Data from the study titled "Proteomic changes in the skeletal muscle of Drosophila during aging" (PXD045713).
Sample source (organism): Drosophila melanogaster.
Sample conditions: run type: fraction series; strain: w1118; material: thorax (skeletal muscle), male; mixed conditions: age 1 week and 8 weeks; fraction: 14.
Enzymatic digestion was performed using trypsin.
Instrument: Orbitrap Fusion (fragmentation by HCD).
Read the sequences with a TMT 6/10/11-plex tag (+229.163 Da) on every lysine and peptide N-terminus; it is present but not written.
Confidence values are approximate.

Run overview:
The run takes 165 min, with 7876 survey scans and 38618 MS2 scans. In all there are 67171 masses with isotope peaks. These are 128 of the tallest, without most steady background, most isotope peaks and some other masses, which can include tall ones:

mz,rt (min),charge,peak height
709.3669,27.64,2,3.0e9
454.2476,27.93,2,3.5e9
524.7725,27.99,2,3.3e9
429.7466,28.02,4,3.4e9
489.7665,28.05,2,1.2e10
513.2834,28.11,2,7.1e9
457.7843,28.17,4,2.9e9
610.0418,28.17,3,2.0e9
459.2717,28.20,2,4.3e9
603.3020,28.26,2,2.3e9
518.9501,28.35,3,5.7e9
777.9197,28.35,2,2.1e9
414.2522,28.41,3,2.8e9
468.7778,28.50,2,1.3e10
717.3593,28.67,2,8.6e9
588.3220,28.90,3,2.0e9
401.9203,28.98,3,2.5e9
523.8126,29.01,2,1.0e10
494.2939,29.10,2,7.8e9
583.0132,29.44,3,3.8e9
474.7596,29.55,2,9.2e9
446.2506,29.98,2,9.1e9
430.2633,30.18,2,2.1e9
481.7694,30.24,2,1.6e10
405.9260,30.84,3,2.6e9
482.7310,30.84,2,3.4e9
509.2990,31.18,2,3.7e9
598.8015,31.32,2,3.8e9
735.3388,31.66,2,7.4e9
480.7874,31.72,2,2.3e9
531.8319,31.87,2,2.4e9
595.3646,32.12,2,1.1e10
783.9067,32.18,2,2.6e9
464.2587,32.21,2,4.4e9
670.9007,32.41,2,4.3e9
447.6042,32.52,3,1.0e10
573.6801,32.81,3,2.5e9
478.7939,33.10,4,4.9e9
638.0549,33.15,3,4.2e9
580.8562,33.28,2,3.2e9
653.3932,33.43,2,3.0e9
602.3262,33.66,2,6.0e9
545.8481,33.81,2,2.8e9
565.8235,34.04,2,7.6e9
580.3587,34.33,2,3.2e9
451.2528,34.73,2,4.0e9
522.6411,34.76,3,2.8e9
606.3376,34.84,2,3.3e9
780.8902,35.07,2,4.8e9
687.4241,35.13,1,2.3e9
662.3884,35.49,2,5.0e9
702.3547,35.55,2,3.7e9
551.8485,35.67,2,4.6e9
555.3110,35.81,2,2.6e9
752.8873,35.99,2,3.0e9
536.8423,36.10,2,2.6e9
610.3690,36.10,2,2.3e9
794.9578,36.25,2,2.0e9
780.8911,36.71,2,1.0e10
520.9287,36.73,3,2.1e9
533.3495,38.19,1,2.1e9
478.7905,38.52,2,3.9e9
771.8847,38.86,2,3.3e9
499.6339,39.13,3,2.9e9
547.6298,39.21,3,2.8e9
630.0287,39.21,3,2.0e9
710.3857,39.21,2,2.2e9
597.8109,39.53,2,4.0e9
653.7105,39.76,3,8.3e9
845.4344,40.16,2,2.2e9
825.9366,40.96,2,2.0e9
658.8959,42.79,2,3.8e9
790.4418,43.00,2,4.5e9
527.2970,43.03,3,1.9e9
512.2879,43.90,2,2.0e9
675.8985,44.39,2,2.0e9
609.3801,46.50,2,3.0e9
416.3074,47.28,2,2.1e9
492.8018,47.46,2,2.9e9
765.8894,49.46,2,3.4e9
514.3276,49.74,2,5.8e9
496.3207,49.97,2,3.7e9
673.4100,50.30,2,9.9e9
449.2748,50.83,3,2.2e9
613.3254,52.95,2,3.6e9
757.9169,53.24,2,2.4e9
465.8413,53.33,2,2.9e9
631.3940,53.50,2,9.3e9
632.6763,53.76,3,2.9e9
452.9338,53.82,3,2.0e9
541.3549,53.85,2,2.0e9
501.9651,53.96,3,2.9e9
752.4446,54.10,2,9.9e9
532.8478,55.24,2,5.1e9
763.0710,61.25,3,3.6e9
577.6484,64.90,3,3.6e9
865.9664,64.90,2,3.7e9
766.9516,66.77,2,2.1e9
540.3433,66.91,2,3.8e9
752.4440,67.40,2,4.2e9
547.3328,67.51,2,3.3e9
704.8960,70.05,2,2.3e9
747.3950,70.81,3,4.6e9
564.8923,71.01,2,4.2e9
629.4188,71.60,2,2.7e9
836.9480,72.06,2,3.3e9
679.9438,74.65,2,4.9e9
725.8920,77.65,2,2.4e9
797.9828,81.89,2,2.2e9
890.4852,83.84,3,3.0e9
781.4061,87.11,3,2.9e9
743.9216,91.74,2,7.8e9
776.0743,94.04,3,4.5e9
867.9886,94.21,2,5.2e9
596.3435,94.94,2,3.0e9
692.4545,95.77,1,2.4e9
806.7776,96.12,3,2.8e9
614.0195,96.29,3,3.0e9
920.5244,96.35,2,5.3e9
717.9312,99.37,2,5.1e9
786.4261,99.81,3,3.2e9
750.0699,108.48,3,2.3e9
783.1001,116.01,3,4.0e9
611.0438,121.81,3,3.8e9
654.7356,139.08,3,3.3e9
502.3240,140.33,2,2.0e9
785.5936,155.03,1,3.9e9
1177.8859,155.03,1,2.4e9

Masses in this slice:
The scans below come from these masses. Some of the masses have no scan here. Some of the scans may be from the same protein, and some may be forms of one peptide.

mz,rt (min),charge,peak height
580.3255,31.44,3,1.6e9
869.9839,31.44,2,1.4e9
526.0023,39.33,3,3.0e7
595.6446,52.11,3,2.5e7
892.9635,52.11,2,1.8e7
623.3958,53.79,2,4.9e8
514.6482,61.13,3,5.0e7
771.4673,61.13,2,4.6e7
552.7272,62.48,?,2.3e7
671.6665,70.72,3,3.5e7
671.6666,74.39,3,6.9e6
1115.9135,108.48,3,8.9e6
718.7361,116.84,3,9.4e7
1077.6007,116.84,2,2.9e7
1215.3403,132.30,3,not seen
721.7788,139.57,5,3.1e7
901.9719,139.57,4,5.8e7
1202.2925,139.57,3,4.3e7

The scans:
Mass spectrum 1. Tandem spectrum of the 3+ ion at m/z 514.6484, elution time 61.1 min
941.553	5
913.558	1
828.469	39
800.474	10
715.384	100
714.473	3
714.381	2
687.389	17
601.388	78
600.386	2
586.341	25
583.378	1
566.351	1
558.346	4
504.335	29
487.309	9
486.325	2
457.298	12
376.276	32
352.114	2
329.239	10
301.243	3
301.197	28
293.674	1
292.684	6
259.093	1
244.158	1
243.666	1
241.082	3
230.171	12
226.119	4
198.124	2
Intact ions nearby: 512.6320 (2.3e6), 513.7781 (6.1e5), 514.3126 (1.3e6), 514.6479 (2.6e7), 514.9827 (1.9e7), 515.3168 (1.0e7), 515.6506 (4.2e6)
Sequence: VQEEILPQK 99%
Source protein: Titin (sls, Q9I7U4)
Annotation: 715.384: b4 | 601.388: y3 | 828.469: b5 | 376.276: y1 | 504.335: y2 | 301.197: y3^2 | 586.341: b3 | 687.389: a4 | 230.171: tag ion | 457.298: b2 | 800.474: a5 | 329.239: b1 | 487.309: y2-NH3 | 292.684: y3-NH3^2 | 941.553: b6 | 558.346: a3 | 226.119: int(PQ) | 714.473: y4 | 301.243: a1 | 241.082: int(EE-H2O) | 486.325: y2-H2O | 198.124: int(PQ-CO) | 259.093: int(EE) | 244.158: y2-NH3^2 | 913.558: a6 | 583.378: y3-H2O

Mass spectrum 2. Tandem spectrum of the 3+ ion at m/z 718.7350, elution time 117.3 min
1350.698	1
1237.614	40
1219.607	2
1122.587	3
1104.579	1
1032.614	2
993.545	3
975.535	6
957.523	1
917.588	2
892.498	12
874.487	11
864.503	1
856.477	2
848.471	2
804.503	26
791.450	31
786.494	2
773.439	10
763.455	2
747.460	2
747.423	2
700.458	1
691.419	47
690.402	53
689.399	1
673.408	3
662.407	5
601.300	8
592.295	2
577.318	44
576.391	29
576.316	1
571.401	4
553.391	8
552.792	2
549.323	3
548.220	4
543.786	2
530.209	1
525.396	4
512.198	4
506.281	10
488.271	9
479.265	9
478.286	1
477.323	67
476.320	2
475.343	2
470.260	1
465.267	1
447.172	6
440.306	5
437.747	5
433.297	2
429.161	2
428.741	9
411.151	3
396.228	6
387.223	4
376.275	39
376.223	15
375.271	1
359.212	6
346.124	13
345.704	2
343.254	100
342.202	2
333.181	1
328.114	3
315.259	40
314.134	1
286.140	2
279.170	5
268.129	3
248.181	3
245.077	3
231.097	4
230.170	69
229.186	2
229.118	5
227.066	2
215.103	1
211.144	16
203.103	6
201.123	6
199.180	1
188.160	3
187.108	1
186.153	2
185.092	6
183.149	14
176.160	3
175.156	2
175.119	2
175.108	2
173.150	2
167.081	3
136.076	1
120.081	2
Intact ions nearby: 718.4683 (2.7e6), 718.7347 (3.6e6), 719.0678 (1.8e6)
Sequence: EFAITTTEDILDVTK 99%
Source protein: Titin (sls, Q9I7U4)
Annotation: 230.170: tag ion | 477.323: y2 | 690.402: b4 | 691.419: y4 | 577.318: b3 | 1237.614: b9 | 376.275: y1 | 791.450: b5 | 576.391: y3 | 804.503: y5 | 346.124: int(TED) | 892.498: b6 | 874.487: b6-H2O | 506.281: b2 | 773.439: b5-H2O | 488.271: b2-H2O | 201.123: int(VT) | 975.535: b7-H2O | 359.212: b1 | 203.103: int(TT) | 447.172: int(TTED) | 185.092: int(TT-H2O) | 662.407: a4 | 229.118: int(DI) | 231.097: int(TE) | 387.223: int(AITT) | 993.545: b7 | 549.323: a3 | 245.077: int(ED) | 1122.587: b8 | 328.114: int(TED-H2O) | 673.408: y4-H2O | 1032.614: y7 | 917.588: y6 | 120.081: Imm-F | 175.108: int(TT-CO) | 227.066: int(ED-H2O) | 342.202: int(DIL) | 1219.607: b9-H2O | 763.455: a5 | 786.494: y5-H2O | 478.286: a2 | 187.108: int(DV-CO) | 1350.698: b10 | 864.503: a6 | 1104.579: b8-H2O | 215.103: int(DV)

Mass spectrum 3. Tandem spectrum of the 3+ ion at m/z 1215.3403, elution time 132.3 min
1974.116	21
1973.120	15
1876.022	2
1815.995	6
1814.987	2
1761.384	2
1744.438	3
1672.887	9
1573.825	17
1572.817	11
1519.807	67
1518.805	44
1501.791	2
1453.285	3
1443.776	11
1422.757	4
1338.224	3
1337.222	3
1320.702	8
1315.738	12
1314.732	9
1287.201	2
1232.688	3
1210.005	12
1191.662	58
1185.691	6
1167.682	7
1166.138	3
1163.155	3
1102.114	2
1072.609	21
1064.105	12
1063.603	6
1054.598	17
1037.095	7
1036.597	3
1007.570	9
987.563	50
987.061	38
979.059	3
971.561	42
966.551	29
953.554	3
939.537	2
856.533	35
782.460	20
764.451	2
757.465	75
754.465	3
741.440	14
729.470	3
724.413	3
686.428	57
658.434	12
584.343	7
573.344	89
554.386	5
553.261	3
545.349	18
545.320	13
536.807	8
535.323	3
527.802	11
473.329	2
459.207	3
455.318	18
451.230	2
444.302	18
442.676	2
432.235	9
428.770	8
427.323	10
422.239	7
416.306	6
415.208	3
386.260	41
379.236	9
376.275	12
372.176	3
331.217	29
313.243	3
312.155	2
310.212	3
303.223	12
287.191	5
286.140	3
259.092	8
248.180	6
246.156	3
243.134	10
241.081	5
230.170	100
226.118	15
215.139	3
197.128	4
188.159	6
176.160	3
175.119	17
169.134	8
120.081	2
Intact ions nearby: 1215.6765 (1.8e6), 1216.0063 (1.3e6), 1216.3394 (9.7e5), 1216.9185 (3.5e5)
Sequence: TLEIAVDTLEEEVPKPTEPQPQPVLWAR 99%
Source protein: Titin (sls, Q9I7U4)
Annotation: 230.170: tag ion | 573.344: b3 | 757.465: b5 | 1519.807: y13+i | 1191.662: y10 | 686.428: b4 | 987.563: y15^2+i | 1518.805: y13 | 971.561: b7 | 987.061: y15^2 | 856.533: b6 | 331.217: b1 | 966.551: y8 | 1974.116: y15+i | 1072.609: b8 | 782.460: int(PKPTE) | 455.318: int(PK) | 444.302: b2 | 545.349: a3 | 1054.598: b8-H2O | 1573.825: b12+i | 175.119: y1 | 1973.120: y15 | 226.118: int(PQ) | 741.440: y6 | 545.320: y4 | 658.434: a4 | 1315.738: b10+i | 1064.105: b15^2+i | 303.223: a1 | 1443.776: b11 | 1572.817: b12 | 243.134: int(LE) | 427.323: int(PK-CO) | 1314.732: b10 | 432.235: y3 | 259.092: int(EE) | 169.134: int(VP-CO) | 1320.702: y11 | 1167.682: b9-H2O | 422.239: int(PQPV) | 1037.095: y16^2+i | 1063.603: b15^2 | 416.306: a2 | 1185.691: b9 | 241.081: int(EE-H2O) | 554.386: int(VPK) | 197.128: int(VP) | 246.156: y2 | 724.413: y6-NH3 | 1036.597: y16^2 | 310.212: int(PVL) | 535.323: int(PQPVL) | 415.208: y3-NH3 | 286.140: int(AVD) | 729.470: a5 | 372.176: int(LEE) | 1337.222: y21^2 | 459.207: int(DTLE) | 953.554: b7-H2O | 215.139: int(TL) | 553.261: int(PTEPQ) | 1501.791: y13-NH3 | 451.230: int(PQPQ)

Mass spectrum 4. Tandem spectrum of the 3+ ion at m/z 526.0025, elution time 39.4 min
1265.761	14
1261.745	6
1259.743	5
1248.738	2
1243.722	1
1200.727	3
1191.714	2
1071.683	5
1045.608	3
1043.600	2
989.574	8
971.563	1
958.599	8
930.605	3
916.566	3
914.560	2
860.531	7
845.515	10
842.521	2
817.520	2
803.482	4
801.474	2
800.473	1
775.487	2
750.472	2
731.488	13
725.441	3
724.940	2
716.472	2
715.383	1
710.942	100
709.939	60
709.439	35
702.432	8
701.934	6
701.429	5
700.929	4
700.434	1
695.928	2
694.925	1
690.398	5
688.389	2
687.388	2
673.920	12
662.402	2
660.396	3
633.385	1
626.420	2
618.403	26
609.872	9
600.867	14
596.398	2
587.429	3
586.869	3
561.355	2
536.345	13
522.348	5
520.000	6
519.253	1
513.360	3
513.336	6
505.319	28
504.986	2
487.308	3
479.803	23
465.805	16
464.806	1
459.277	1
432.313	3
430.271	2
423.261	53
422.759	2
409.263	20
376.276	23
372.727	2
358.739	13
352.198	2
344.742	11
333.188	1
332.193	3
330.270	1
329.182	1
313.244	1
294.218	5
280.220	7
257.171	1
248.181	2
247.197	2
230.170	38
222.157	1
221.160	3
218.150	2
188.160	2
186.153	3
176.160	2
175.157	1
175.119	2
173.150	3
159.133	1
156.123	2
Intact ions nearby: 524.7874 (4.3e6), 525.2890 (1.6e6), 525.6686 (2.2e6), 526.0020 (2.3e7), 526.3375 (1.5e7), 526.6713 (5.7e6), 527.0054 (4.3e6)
Sequence: KEEIIEK 99%
Source protein: Titin (sls, Q9I7U4)
Annotation: 423.261: b3^2 | 230.170: tag ion | 505.319: y2 | 618.403: y3 | 376.276: y1 | 479.803: b4^2 | 600.867: b6^2 | 536.345: b5^2 | 731.488: y4 | 358.739: b2^2 | 845.515: b3 | 958.599: b4 | 989.574: y6 | 860.531: y5 | 520.000: p-H2O^3 | 294.218: b1^2 | 1071.683: b5 | 930.605: a4 | 487.308: y2-H2O | 587.429: b1 | 1200.727: b6 | 716.472: b2 | 817.520: a3 | 842.521: y5-H2O | 971.563: y6-H2O

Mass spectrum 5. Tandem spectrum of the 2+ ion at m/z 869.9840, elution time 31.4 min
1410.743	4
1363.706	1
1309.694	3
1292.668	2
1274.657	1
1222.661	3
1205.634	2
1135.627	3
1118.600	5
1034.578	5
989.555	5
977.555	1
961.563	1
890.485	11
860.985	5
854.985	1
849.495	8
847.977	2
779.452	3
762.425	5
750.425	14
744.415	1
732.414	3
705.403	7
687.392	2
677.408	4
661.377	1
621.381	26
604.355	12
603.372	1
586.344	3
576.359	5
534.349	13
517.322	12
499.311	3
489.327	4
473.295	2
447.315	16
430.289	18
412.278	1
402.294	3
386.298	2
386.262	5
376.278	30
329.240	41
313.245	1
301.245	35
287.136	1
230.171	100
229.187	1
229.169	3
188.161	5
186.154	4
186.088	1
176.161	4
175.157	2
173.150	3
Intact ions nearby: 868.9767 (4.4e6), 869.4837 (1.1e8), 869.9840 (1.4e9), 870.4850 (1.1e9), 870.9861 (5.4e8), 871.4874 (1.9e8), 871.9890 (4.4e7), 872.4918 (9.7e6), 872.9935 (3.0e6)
Sequence: VTSSTGQVESSAK 99%
Source protein: Titin (sls, Q9I7U4)
Annotation: 230.171: tag ion | 329.240: b1 | 301.245: a1 | 376.278: y1 | 621.381: y4 | 430.289: b2 | 447.315: y2 | 750.425: y5 | 534.349: y3 | 517.322: b3 | 604.355: b4 | 890.485: b7 | 849.495: y6 | 705.403: b5 | 1034.578: y8 | 762.425: b6 | 1118.600: b9 | 989.555: b8 | 576.359: a4 | 860.985: p-H2O^2 | 1410.743: y12 | 489.327: a3 | 677.408: a5 | 1309.694: y11 | 586.344: b4-H2O | 402.294: a2 | 1135.627: y9 | 1222.661: y10 | 499.311: b3-H2O | 732.414: y5-H2O | 687.392: b5-H2O | 1205.634: b10 | 1292.668: b11 | 977.555: y7 | 412.278: b2-H2O | 603.372: y4-H2O | 186.088: int(GQ) | 287.136: int(TGQ) | 1274.657: b11-H2O | 1363.706: b12 | 744.415: b6-H2O | 961.563: a8

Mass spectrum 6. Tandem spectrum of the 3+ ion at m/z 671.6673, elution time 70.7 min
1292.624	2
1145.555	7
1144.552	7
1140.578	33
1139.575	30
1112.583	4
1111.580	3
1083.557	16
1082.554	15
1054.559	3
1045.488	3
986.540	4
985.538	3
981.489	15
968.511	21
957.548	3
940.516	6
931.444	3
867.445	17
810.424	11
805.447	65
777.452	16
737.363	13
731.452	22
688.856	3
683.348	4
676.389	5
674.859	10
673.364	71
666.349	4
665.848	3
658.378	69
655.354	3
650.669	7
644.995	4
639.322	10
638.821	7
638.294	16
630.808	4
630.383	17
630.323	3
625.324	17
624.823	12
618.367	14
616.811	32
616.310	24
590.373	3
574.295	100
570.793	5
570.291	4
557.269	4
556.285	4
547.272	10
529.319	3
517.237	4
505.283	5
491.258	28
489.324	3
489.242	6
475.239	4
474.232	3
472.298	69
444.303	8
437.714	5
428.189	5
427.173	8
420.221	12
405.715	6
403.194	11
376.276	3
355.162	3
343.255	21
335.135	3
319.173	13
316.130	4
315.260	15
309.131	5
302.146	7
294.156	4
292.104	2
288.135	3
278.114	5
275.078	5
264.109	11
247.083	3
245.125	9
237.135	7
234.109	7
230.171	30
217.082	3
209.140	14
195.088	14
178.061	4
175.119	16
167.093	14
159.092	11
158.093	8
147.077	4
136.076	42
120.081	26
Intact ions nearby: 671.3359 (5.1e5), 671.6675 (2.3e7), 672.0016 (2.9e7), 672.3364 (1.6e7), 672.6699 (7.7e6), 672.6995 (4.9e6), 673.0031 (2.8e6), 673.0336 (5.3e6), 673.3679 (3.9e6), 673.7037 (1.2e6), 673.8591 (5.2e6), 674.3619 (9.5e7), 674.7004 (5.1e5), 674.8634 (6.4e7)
Sequence: IEWFYNGHVM(ox)ATGSR 99%
Source protein: Titin (sls, Q9I7U4)
Annotation: 574.295: y6-CH4SO | 673.364: y7-CH4SO | 472.298: b2 | 658.378: b3 | 805.447: b4 | 136.076: Imm-Y | 1140.578: b7+i | 230.171: tag ion | 1139.575: b7 | 491.258: y5 | 120.081: Imm-F | 968.511: b5 | 343.255: b1 | 630.383: a3 | 867.445: y9-CH4SO | 638.294: y6 | 175.119: y1 | 777.452: a4 | 1083.557: b6+i | 1082.554: b6 | 315.260: a1 | 981.489: y10-CH4SO | 167.093: int(GH-CO) | 209.140: int(HV-CO) | 195.088: int(GH) | 737.363: y7 | 319.173: y3 | 420.221: y4 | 403.194: y4-NH3 | 810.424: y8-CH4SO | 159.092: Imm-W | 639.322: b8^2+i | 245.125: y2-NH3 | 158.093: y1-NH3 | 444.303: a2 | 302.146: y3-NH3 | 638.821: b8^2 | 237.135: int(HV) | 1145.555: y11-CH4SO+i | 1144.552: y11-CH4SO | 940.516: a5 | 405.715: y8-CH4SO^2 | 309.131: int(NGH) | 278.114: int(YN) | 437.714: y8^2 | 294.156: int(GHV) | 1112.583: a7+i | 316.130: int(EW) | 1054.559: a6 | 1111.580: a7 | 335.135: int(YNG) | 931.444: y9 | 474.232: y5-NH3 | 288.135: int(EW-CO) | 1045.488: y10

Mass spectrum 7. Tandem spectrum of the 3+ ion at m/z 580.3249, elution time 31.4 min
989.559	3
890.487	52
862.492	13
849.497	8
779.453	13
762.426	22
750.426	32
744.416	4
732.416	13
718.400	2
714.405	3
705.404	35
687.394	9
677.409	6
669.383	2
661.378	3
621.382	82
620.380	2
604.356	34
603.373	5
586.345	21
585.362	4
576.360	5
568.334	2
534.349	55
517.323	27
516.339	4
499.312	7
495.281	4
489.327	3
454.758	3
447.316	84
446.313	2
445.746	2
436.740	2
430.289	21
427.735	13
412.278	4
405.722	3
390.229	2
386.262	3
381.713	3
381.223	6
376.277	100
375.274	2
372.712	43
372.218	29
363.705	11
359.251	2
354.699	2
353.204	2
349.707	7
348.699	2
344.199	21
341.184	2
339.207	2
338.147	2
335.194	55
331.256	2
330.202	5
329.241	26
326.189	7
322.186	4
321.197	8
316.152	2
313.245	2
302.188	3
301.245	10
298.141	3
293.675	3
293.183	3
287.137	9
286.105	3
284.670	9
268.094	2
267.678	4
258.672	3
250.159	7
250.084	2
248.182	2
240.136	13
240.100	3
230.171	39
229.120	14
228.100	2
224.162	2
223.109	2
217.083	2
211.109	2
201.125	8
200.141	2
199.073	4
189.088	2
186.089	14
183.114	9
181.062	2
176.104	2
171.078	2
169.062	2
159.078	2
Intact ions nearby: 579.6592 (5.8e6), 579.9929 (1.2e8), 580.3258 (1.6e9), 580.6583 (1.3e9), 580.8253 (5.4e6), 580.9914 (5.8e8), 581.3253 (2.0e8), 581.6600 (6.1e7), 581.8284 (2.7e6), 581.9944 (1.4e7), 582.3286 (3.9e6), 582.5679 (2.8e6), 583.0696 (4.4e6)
Same neutral mass as scan 5, at another charge and at about the same time. Shared peaks include that scan's b7, b8, y1, y2, y3, y4, y5 and y6.
Sequence: VTSSTGQVESSAK 99%
Source protein: Titin (sls, Q9I7U4)
Annotation: 376.277: y1 | 447.316: y2 | 621.382: y4 | 534.349: y3 | 890.487: b7 | 230.171: tag ion | 705.404: b5 | 604.356: b4 | 750.426: y5 | 517.323: b3 | 329.241: b1 | 762.426: b6 | 586.345: b4-H2O | 430.289: b2 | 186.089: int(GQ) | 229.120: int(VE) | 862.492: a7 | 732.416: y5-H2O | 301.245: a1 | 687.394: b5-H2O | 287.137: int(TGQ) | 201.125: int(VE-CO) | 849.497: y6 | 499.312: b3-H2O | 677.409: a5 | 576.360: a4 | 603.373: y4-H2O | 412.278: b2-H2O | 516.339: y3-H2O | 199.073: int(ES-H2O) | 744.416: b6-H2O | 267.678: y3^2 | 989.559: b8 | 298.141: int(VES-H2O) | 489.327: a3 | 302.188: y4-H2O^2 | 258.672: y3-H2O^2 | 159.078: int(TG) | 359.251: y1-NH3 | 171.078: int(TS-H2O) | 189.088: int(TS) | 316.152: int(VES) | 224.162: y2^2 | 211.109: int(VE-H2O) | 217.083: int(ES)

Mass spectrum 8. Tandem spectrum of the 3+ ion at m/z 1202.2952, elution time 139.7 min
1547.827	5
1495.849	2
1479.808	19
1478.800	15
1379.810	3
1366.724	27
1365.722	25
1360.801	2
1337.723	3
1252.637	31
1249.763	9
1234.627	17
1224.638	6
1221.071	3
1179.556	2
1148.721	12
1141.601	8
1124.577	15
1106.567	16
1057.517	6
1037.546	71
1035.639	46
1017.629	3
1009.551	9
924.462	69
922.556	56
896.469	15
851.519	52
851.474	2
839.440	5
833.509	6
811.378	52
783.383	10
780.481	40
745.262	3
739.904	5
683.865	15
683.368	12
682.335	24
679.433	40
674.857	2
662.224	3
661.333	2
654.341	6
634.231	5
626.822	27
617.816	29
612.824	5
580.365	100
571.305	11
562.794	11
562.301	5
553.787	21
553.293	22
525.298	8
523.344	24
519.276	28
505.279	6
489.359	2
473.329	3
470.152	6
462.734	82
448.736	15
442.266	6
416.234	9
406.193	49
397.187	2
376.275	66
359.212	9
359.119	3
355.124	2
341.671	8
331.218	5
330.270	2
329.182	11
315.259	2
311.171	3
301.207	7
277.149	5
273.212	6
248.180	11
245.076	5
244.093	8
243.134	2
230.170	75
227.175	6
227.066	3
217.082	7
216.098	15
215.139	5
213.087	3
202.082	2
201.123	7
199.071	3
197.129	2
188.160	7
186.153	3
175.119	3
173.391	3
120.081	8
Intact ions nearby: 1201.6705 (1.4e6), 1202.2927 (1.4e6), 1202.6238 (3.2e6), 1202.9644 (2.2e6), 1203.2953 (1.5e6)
Sequence: EGHEELISQILSESSNEDETILAATVGFK 99%
Source protein: Titin (sls, Q9I7U4)
Annotation: 580.365: y3 | 462.734: b6^2 | 230.170: tag ion | 1037.546: b7 | 924.462: b6 | 376.275: y1 | 922.556: y7 | 851.519: y6 | 811.378: b5 | 406.193: b5^2 | 1035.639: y8 | 780.481: y5 | 679.433: y4 | 1252.637: b9 | 617.816: b9-H2O^2 | 519.276: b7^2 | 1366.724: b10+i | 626.822: b9^2 | 1365.722: b10 | 523.344: y2 | 682.335: b4 | 553.293: b3 | 553.787: b8-H2O^2 | 1479.808: b11+i | 1234.627: b9-H2O | 1106.567: b8-H2O | 1124.577: b8 | 216.098: int(SQ) | 896.469: a6 | 1478.800: b11 | 683.865: b10^2+i | 1148.721: y9 | 683.368: b10^2 | 329.182: int(ISQ) | 562.794: b8^2 | 783.383: a5 | 359.212: b1 | 1009.551: a7 | 416.234: b2 | 1249.763: y10 | 244.093: int(NE) | 120.081: Imm-F | 341.671: b4^2 | 525.298: a3 | 201.123: int(IS) | 217.082: int(SE) | 654.341: a4 | 1224.638: a9 | 227.175: int(LI) | 833.509: y6-H2O | 442.266: int(LISQ) | 1547.827: b12-H2O | 739.904: b11^2 | 215.139: int(TI) | 277.149: b3^2 | 331.218: a1 | 245.076: int(ED) | 311.171: int(ISQ-H2O) | 1017.629: y8-H2O | 1337.723: a10 | 199.071: int(SE-H2O) | 359.119: int(NED) | 227.066: int(ED-H2O) | 1360.801: y11-H2O | 674.857: b10-NH3^2 | 397.187: b5-H2O^2 | 197.129: int(TI-H2O) | 243.134: int(EL) | 202.082: int(SN)

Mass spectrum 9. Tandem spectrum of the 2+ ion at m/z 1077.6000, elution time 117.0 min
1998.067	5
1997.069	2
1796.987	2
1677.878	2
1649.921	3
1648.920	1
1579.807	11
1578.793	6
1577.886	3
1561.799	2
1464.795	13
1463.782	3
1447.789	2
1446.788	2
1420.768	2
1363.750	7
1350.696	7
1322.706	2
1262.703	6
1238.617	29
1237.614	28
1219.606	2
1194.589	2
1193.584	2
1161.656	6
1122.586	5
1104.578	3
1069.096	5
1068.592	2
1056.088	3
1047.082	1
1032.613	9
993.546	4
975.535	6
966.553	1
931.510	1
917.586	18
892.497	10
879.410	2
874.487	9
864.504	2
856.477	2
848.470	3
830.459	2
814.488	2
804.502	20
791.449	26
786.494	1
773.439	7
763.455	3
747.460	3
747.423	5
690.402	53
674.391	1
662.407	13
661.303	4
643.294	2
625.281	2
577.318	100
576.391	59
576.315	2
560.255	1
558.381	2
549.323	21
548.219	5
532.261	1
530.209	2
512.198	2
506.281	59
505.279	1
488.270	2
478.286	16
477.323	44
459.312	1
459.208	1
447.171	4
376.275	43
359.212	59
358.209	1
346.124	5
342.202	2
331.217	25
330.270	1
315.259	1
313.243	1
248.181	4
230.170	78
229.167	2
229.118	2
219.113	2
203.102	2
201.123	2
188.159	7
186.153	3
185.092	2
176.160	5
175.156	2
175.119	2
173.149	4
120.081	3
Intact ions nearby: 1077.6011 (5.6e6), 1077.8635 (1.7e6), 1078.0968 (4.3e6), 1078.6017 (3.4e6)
The same neutral mass as scan 2, at another charge and at about the same time. The peaks in common include scan 2's b9, b10, y1, y2, y3, y5, y6 and y7.
Sequence: EFAITTTEDILDVTK 99%
Source protein: Titin (sls, Q9I7U4)
Annotation: 577.318: b3 | 230.170: tag ion | 359.212: b1 | 506.281: b2 | 576.391: y3 | 690.402: b4 | 477.323: y2 | 376.275: y1 | 1238.617: b9+i | 1237.614: b9 | 791.449: b5 | 331.217: a1 | 549.323: a3 | 804.502: y5 | 917.586: y6 | 478.286: a2 | 1464.795: y11 | 662.407: a4 | 892.497: b6 | 874.487: b6-H2O | 1032.613: y7 | 1363.750: y10 | 1350.696: b10 | 773.439: b5-H2O | 1262.703: y9 | 975.535: b7-H2O | 1161.656: y8 | 346.124: int(TED) | 1122.586: b8 | 1069.096: p-NH3^2 | 993.546: b7 | 447.171: int(TTED) | 763.455: a5 | 1104.578: b8-H2O | 1577.886: y12 | 1463.782: b11 | 120.081: Imm-F | 203.102: int(TT) | 201.123: int(VT) | 1219.606: b9-H2O | 1322.706: a10 | 342.202: int(DIL) | 864.504: a6 | 1068.592: p-H2O^2 | 1677.878: b13 | 185.092: int(TT-H2O) | 1447.789: y11-H2O+i | 558.381: y3-H2O | 219.113: int(FA) | 1446.788: y11-H2O | 229.118: int(DI) | 488.270: b2-H2O | 674.391: y4-NH3 | 459.312: y2-H2O | 459.208: int(TEDI) | 1648.920: y13 | 786.494: y5-H2O

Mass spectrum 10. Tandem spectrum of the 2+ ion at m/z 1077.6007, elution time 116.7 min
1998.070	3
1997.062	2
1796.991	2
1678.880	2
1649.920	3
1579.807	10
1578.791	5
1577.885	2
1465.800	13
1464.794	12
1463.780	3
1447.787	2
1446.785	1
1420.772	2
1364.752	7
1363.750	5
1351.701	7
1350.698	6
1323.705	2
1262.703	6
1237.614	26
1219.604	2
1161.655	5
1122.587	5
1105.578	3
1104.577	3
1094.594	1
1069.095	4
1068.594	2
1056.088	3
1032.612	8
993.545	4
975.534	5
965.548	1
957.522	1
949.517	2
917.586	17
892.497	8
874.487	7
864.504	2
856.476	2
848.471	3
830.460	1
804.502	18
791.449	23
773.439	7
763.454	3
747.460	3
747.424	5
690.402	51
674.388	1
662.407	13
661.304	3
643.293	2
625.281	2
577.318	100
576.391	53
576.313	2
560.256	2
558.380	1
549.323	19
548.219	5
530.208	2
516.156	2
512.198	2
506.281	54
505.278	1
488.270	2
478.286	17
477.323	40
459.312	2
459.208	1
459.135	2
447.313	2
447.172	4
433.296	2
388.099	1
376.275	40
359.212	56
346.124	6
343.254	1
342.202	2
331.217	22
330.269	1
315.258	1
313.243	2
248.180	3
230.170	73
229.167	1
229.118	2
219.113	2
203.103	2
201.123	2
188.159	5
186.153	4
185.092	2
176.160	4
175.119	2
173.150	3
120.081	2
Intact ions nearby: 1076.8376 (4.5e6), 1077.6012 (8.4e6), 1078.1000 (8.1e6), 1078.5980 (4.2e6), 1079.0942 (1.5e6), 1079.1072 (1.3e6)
Same precursor as scan 9 and at about the same time. Recurring here: scan 9's y5, y6, y7, y8, y9, y10, y11 and y12.
Sequence: EFAITTTEDILDVTK 99%
Source protein: Titin (sls, Q9I7U4)
Annotation: 577.318: b3 | 230.170: tag ion | 359.212: b1 | 506.281: b2 | 576.391: y3 | 690.402: b4 | 477.323: y2 | 376.275: y1 | 1237.614: b9 | 791.449: b5 | 331.217: a1 | 549.323: a3 | 804.502: y5 | 917.586: y6 | 478.286: a2 | 1465.800: y11+i | 662.407: a4 | 1464.794: y11 | 892.497: b6 | 1032.612: y7 | 874.487: b6-H2O | 1364.752: y10+i | 773.439: b5-H2O | 1351.701: b10+i | 1262.703: y9 | 1350.698: b10 | 346.124: int(TED) | 1161.655: y8 | 1363.750: y10 | 1122.587: b8 | 975.534: b7-H2O | 993.545: b7 | 1069.095: p-NH3^2 | 447.172: int(TTED) | 1463.780: b11 | 1105.578: b8-H2O+i | 1104.577: b8-H2O | 763.454: a5 | 1219.604: b9-H2O | 1577.885: y12 | 1447.787: y11-H2O+i | 864.504: a6 | 229.118: int(DI) | 201.123: int(VT) | 459.312: y2-H2O | 203.103: int(TT) | 488.270: b2-H2O | 1068.594: p-H2O^2 | 120.081: Imm-F | 219.113: int(FA) | 185.092: int(TT-H2O) | 342.202: int(DIL) | 1446.785: y11-H2O | 459.208: int(TEDI) | 558.380: y3-H2O | 965.548: a7 | 674.388: y4-NH3 | 1094.594: a8

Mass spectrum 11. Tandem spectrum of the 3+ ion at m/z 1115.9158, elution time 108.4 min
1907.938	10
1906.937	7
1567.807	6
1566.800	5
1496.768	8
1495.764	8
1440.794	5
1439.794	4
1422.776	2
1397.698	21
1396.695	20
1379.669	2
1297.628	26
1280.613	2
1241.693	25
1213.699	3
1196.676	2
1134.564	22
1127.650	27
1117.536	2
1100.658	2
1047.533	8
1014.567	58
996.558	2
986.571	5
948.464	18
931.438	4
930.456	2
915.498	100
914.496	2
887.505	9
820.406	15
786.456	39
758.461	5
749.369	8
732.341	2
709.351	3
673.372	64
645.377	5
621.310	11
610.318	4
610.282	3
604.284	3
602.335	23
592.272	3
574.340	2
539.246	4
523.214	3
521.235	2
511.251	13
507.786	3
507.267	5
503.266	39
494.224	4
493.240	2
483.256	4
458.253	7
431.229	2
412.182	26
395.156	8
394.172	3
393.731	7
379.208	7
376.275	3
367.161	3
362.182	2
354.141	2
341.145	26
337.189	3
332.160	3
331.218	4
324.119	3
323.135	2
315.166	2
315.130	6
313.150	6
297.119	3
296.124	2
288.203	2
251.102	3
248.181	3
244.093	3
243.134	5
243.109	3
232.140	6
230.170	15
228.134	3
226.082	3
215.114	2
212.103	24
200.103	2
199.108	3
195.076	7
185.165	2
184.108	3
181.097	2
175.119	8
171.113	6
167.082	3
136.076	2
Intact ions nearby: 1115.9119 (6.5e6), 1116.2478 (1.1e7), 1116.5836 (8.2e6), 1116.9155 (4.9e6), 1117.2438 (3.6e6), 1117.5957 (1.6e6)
Sequence: TGDVALEVINPTPNEAVVYSVQAQNQFGR 99%
Source protein: Titin (sls, Q9I7U4)
Annotation: 915.498: b7 | 673.372: b5 | 1014.567: b8 | 786.456: b6 | 503.266: b3 | 1127.650: b9 | 341.145: int(PNE) | 412.182: int(PNEA) | 1297.628: y11 | 1241.693: b10 | 212.103: int(NP) | 602.335: b4 | 1134.564: y10 | 1397.698: y12+i | 1396.695: y12 | 948.464: y8 | 820.406: y7 | 230.170: tag ion | 511.251: int(PNEAV) | 621.310: y5 | 1907.938: y17+i | 887.505: a7 | 1496.768: y13+i | 749.369: y6 | 1047.533: y9 | 175.119: y1 | 1495.764: y13 | 1906.937: y17 | 379.208: y3 | 171.113: int(VA) | 232.140: y2 | 1567.807: y14+i | 313.150: int(NPT) | 315.130: int(NEA) | 986.571: a8 | 758.461: a6 | 1566.800: y14 | 243.134: int(LE) | 1440.794: b12+i | 645.377: a5 | 507.267: y4 | 610.318: int(PNEAVV) | 539.246: int(PTPNE) | 1439.794: b12 | 331.218: b1 | 931.438: y8-NH3 | 1213.699: a10 | 199.108: int(PT) | 610.282: int(PTPNEA) | 244.093: int(NE) | 604.284: y5-NH3 | 228.134: int(IN) | 297.119: int(NEA-H2O) | 184.108: int(NP-CO) | 226.082: int(NE-H2O) | 243.109: int(QN) | 251.102: int(YS) | 732.341: y6-NH3 | 323.135: int(PNE-H2O) | 574.340: a4 | 136.076: Imm-Y | 200.103: int(QA) | 996.558: b8-H2O | 215.114: y2-NH3 | 362.182: y3-NH3 | 1422.776: b12-NH3 | 181.097: int(PT-H2O) | 1379.669: y12-NH3 | 1117.536: y10-NH3 | 315.166: int(SVQ)

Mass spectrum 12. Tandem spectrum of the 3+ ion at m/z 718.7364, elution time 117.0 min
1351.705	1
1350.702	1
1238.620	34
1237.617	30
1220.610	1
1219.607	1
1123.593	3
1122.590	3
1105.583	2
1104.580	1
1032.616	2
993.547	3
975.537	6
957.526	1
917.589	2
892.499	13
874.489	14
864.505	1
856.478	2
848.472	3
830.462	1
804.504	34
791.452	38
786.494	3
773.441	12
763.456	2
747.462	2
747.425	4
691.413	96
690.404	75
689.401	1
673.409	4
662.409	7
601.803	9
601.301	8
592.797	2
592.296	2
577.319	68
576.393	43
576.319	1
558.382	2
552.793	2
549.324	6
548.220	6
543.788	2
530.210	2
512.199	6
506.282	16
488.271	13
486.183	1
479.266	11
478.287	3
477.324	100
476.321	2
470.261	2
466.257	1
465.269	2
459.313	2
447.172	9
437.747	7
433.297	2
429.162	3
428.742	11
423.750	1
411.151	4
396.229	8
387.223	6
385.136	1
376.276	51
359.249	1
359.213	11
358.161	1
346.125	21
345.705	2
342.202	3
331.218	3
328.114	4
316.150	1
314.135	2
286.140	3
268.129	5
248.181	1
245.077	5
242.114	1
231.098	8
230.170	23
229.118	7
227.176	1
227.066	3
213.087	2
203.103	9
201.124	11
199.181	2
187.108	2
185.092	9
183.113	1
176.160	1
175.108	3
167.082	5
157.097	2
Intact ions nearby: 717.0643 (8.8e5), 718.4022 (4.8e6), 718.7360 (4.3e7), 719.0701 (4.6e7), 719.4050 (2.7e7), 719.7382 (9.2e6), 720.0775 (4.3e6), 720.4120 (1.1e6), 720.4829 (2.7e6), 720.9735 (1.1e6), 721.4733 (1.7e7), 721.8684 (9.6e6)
Same neutral mass as scan 10, in a different charge state and at about the same time. Shared peaks include that scan's b9, b10, y1, y2, y3, y5, y6 and y7.
Sequence: EFAITTTEDILDVTK 99%
Source protein: Titin (sls, Q9I7U4)
Annotation: 477.324: y2 | 691.413: y4 | 690.404: b4 | 577.319: b3 | 376.276: y1 | 576.393: y3 | 791.452: b5 | 1238.620: b9+i | 804.504: y5 | 1237.617: b9 | 230.170: tag ion | 346.125: int(TED) | 506.282: b2 | 874.489: b6-H2O | 892.499: b6 | 488.271: b2-H2O | 773.441: b5-H2O | 359.213: b1 | 201.124: int(VT) | 203.103: int(TT) | 185.092: int(TT-H2O) | 447.172: int(TTED) | 231.098: int(TE) | 662.409: a4 | 229.118: int(DI) | 975.537: b7-H2O | 549.324: a3 | 387.223: int(AITT) | 245.077: int(ED) | 328.114: int(TED-H2O) | 673.409: y4-H2O | 175.108: int(TT-CO) | 993.547: b7 | 478.287: a2 | 1123.593: b8+i | 1122.590: b8 | 227.066: int(ED-H2O) | 342.202: int(DIL) | 786.494: y5-H2O | 331.218: a1 | 1032.616: y7 | 917.589: y6 | 459.313: y2-H2O | 763.456: a5 | 213.087: int(TE-H2O) | 199.181: int(IL-CO) | 558.382: y3-H2O | 1105.583: b8-H2O+i | 1351.705: b10+i | 1220.610: b9-H2O+i | 1104.580: b8-H2O | 864.505: a6 | 316.150: int(DVT) | 227.176: int(IL) | 1219.607: b9-H2O | 183.113: int(VT-H2O) | 358.161: int(EDI) | 359.249: y1-NH3 | 1350.702: b10

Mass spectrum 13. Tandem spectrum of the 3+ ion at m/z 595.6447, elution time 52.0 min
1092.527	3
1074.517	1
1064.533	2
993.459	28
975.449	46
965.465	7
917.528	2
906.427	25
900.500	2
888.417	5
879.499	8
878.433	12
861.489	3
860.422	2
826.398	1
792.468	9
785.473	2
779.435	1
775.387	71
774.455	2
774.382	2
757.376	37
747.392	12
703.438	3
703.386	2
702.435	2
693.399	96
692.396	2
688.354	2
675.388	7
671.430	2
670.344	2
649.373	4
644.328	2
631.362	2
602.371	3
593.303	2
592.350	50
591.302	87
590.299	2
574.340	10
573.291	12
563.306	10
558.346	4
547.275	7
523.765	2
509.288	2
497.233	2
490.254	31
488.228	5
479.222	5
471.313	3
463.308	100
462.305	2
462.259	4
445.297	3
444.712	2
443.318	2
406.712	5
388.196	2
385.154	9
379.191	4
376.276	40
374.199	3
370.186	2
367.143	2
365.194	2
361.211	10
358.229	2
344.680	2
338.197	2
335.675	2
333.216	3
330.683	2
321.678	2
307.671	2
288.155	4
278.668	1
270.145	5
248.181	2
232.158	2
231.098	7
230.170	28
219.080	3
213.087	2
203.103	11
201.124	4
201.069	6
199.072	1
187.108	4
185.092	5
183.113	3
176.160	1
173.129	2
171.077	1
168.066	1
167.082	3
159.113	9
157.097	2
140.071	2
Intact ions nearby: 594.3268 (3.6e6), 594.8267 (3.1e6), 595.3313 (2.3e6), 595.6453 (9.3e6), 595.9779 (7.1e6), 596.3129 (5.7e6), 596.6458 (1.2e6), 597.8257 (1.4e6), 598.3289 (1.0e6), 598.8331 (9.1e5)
Sequence: METPSMSVTESK 99%
Source protein: Titin (sls, Q9I7U4)
Annotation: 463.308: y2 | 693.399: y4 | 591.302: b3 | 775.387: b5 | 592.350: y3 | 975.449: b7-H2O | 376.276: y1 | 757.376: b5-H2O | 490.254: b2 | 993.459: b7 | 230.170: tag ion | 906.427: b6 | 747.392: a5 | 878.433: a6 | 573.291: b3-H2O | 203.103: int(ET-CO) | 574.340: y3-H2O | 563.306: a3 | 361.211: b1 | 792.468: y5 | 159.113: int(SV-CO) | 879.499: y6 | 231.098: int(ET) | 675.388: y4-H2O | 965.465: a7 | 201.069: int(SM-H2O) | 185.092: int(PS) | 270.145: int(SVT-H2O) | 888.417: b6-H2O | 187.108: int(SV) | 201.124: int(VT) | 462.259: a2 | 288.155: int(SVT) | 167.082: int(PS-H2O) | 333.216: a1 | 445.297: y2-H2O | 861.489: y6-H2O | 1092.527: b8 | 219.080: int(SM) | 183.113: int(VT-H2O) | 338.197: y4-H2O^2 | 173.129: int(VT-CO) | 774.455: y5-H2O | 213.087: int(ET-H2O) | 157.097: int(PS-CO) | 232.158: y2^2 | 1064.533: a8 | 670.344: b4-H2O | 688.354: b4 | 1074.517: b8-H2O

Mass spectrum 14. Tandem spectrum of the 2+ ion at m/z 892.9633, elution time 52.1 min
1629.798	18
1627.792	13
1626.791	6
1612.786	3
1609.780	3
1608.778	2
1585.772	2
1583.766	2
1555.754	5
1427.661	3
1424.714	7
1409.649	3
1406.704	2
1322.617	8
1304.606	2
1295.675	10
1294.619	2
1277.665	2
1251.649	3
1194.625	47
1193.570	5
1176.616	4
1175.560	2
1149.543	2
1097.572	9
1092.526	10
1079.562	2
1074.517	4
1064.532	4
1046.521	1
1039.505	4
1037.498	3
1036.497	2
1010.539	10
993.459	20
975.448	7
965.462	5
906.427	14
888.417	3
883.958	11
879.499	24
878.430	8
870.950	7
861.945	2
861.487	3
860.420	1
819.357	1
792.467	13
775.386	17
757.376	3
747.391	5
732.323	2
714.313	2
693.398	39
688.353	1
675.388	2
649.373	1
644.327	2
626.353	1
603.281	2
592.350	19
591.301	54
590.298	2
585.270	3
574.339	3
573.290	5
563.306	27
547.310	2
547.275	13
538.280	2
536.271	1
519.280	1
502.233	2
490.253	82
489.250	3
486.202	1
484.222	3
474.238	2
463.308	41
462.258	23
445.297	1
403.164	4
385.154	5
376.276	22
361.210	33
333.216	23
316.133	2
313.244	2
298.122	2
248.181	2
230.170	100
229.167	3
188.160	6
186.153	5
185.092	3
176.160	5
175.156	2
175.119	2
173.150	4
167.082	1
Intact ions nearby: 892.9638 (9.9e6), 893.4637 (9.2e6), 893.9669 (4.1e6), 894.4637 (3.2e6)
The same neutral mass as scan 13, at another charge and at about the same time. Shared peaks include scan 13's b7, b8, y1, y2, y3, y4, y5 and y6.
Sequence: METPSMSVTESK 99%
Source protein: Titin (sls, Q9I7U4)
Annotation: 230.170: tag ion | 490.253: b2 | 591.301: b3 | 1194.625: y9 | 463.308: y2 | 693.398: y4 | 361.210: b1 | 563.306: a3 | 879.499: y6 | 462.258: a2 | 333.216: a1 | 376.276: y1 | 993.459: b7 | 592.350: y3 | 775.386: b5 | 906.427: b6 | 792.467: y5 | 883.958: p-H2O^2 | 1092.526: b8 | 1295.675: y10 | 1010.539: y7 | 1097.572: y8 | 878.430: a6 | 1322.617: b10 | 1424.714: y11 | 975.448: b7-H2O | 1193.570: b9 | 747.391: a5 | 573.290: b3-H2O | 965.462: a7 | 1176.616: y9-H2O | 403.164: int(PSMS) | 1074.517: b8-H2O | 1064.532: a8 | 1409.649: b11 | 757.376: b5-H2O | 185.092: int(PS) | 888.417: b6-H2O | 574.339: y3-H2O | 861.487: y6-H2O | 1304.606: b10-H2O | 1175.560: b9-H2O | 675.388: y4-H2O | 298.122: int(PSM-H2O) | 1294.619: a10 | 1406.704: y11-H2O | 316.133: int(PSM) | 502.233: int(PSMSV) | 603.281: int(PSMSVT) | 1277.665: y10-H2O | 1079.562: y8-H2O | 688.353: b4 | 167.082: int(PS-H2O) | 445.297: y2-H2O

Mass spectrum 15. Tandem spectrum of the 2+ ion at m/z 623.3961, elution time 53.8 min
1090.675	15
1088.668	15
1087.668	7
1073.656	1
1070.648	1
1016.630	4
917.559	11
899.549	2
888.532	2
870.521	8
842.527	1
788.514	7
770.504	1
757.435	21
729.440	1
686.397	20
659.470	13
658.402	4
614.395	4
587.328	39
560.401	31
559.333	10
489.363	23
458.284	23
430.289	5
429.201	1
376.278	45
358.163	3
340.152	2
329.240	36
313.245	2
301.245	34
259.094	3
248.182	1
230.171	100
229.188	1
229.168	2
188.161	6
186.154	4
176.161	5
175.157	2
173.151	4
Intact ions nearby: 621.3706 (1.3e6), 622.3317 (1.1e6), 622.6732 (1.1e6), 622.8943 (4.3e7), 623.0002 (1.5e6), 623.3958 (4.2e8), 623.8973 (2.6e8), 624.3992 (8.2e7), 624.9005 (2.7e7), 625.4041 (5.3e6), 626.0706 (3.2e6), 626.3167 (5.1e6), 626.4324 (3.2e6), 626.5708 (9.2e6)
Sequence: VEEVALK 99%
Source protein: Titin (sls, Q9I7U4)
Annotation: 230.171: tag ion | 376.278: y1 | 587.328: b3 | 329.240: b1 | 301.245: a1 | 560.401: y3 | 489.363: y2 | 458.284: b2 | 757.435: b5 | 686.397: b4 | 659.470: y4 | 917.559: y6 | 559.333: a3 | 870.521: b6 | 788.514: y5 | 430.289: a2 | 614.395: p-H2O^2 | 658.402: a4 | 259.094: int(EE) | 358.163: int(EEV) | 340.152: int(EEV-H2O) | 899.549: y6-H2O | 729.440: a5 | 770.504: y5-H2O | 429.201: int(EEVA) | 842.527: a6

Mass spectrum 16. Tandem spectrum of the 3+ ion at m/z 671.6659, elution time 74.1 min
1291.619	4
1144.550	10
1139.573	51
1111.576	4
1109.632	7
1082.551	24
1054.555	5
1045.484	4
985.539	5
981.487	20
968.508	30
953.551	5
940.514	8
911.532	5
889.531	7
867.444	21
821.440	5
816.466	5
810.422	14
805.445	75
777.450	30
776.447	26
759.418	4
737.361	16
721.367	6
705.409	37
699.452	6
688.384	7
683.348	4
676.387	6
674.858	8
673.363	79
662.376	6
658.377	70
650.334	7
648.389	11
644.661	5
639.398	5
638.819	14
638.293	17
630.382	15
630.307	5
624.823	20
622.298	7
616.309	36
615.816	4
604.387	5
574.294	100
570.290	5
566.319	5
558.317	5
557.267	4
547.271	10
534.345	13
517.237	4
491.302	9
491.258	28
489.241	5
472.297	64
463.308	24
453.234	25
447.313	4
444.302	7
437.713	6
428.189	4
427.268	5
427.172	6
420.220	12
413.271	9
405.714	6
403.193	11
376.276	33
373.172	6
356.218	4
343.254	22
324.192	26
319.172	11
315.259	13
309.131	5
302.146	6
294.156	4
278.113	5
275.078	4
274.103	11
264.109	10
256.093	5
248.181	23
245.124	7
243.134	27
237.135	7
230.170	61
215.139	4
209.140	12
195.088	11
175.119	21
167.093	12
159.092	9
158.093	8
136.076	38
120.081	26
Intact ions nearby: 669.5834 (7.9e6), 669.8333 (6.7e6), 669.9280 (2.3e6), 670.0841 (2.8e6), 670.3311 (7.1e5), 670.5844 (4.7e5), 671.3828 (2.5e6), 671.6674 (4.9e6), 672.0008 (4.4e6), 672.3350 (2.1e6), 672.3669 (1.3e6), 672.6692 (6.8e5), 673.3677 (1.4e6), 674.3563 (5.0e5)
Same precursor as scan 6, but 3 min later. Recurring here: that scan's y1, y3, y4, y5, y6, y7, y8^2 and y10.
Sequence: IEWFYNGHVM(ox)ATGSR 99%
Source protein: Titin (sls, Q9I7U4)
Annotation: 574.294: y6-CH4SO | 673.363: y7-CH4SO | 805.445: b4 | 658.377: b3 | 472.297: b2 | 230.170: tag ion | 1139.573: b7 | 136.076: Imm-Y | 968.508: b5 | 777.450: a4 | 491.258: y5 | 120.081: Imm-F | 1082.551: b6 | 343.254: b1 | 175.119: y1 | 867.444: y9-CH4SO | 981.487: y10-CH4SO | 638.293: y6 | 737.361: y7 | 630.382: a3 | 810.422: y8-CH4SO | 638.819: b8^2 | 315.259: a1 | 420.220: y4 | 319.172: y3 | 403.193: y4-NH3 | 1144.550: y11-CH4SO | 159.092: Imm-W | 158.093: y1-NH3 | 940.514: a5 | 444.302: a2 | 650.334: p-CH4SO^3 | 245.124: y2-NH3 | 405.714: y8-CH4SO^2 | 437.713: y8^2 | 302.146: y3-NH3 | 1054.555: a6 | 630.307: b8-NH3^2 | 309.131: int(NGH) | 1111.576: a7 | 294.156: int(GHV) | 1045.484: y10 | 1291.619: y12-CH4SO

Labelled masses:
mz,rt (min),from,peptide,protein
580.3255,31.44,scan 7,VTSSTGQVESSAK,sls
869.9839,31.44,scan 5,VTSSTGQVESSAK,sls
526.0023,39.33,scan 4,KEEIIEK,sls
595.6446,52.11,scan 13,METPSMSVTESK,sls
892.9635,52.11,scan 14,METPSMSVTESK,sls
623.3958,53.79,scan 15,VEEVALK,sls
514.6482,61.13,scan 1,VQEEILPQK,sls
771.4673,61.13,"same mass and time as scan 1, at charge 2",VQEEILPQK,sls
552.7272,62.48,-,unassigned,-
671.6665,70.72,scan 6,IEWFYNGHVM(ox)ATGSR,sls
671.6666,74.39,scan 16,IEWFYNGHVM(ox)ATGSR,sls
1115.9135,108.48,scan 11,TGDVALEVINPTPNEAVVYSVQAQNQFGR,sls
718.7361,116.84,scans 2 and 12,EFAITTTEDILDVTK,sls
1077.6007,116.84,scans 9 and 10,EFAITTTEDILDVTK,sls
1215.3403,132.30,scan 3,TLEIAVDTLEEEVPKPTEPQPQPVLWAR,sls
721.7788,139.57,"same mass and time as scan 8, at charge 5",EGHEELISQILSESSNEDETILAATVGFK,sls
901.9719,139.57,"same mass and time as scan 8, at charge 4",EGHEELISQILSESSNEDETILAATVGFK,sls
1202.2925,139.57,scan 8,EGHEELISQILSESSNEDETILAATVGFK,sls

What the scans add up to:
- Scans 1, 2, 3, 4, 5, 6, 7, 8, 9, 10, 11, 12, 13, 14, 15 and 16: 10 peptides of Titin (sls, Q9I7U4). These scans cover residues 3710-3724, 4777-4789, 5508-5535, 6019-6033, 6100-6113, 6691-6719, 7508-7536, 7720-7728 and 7927-7938 of its 18141 residues.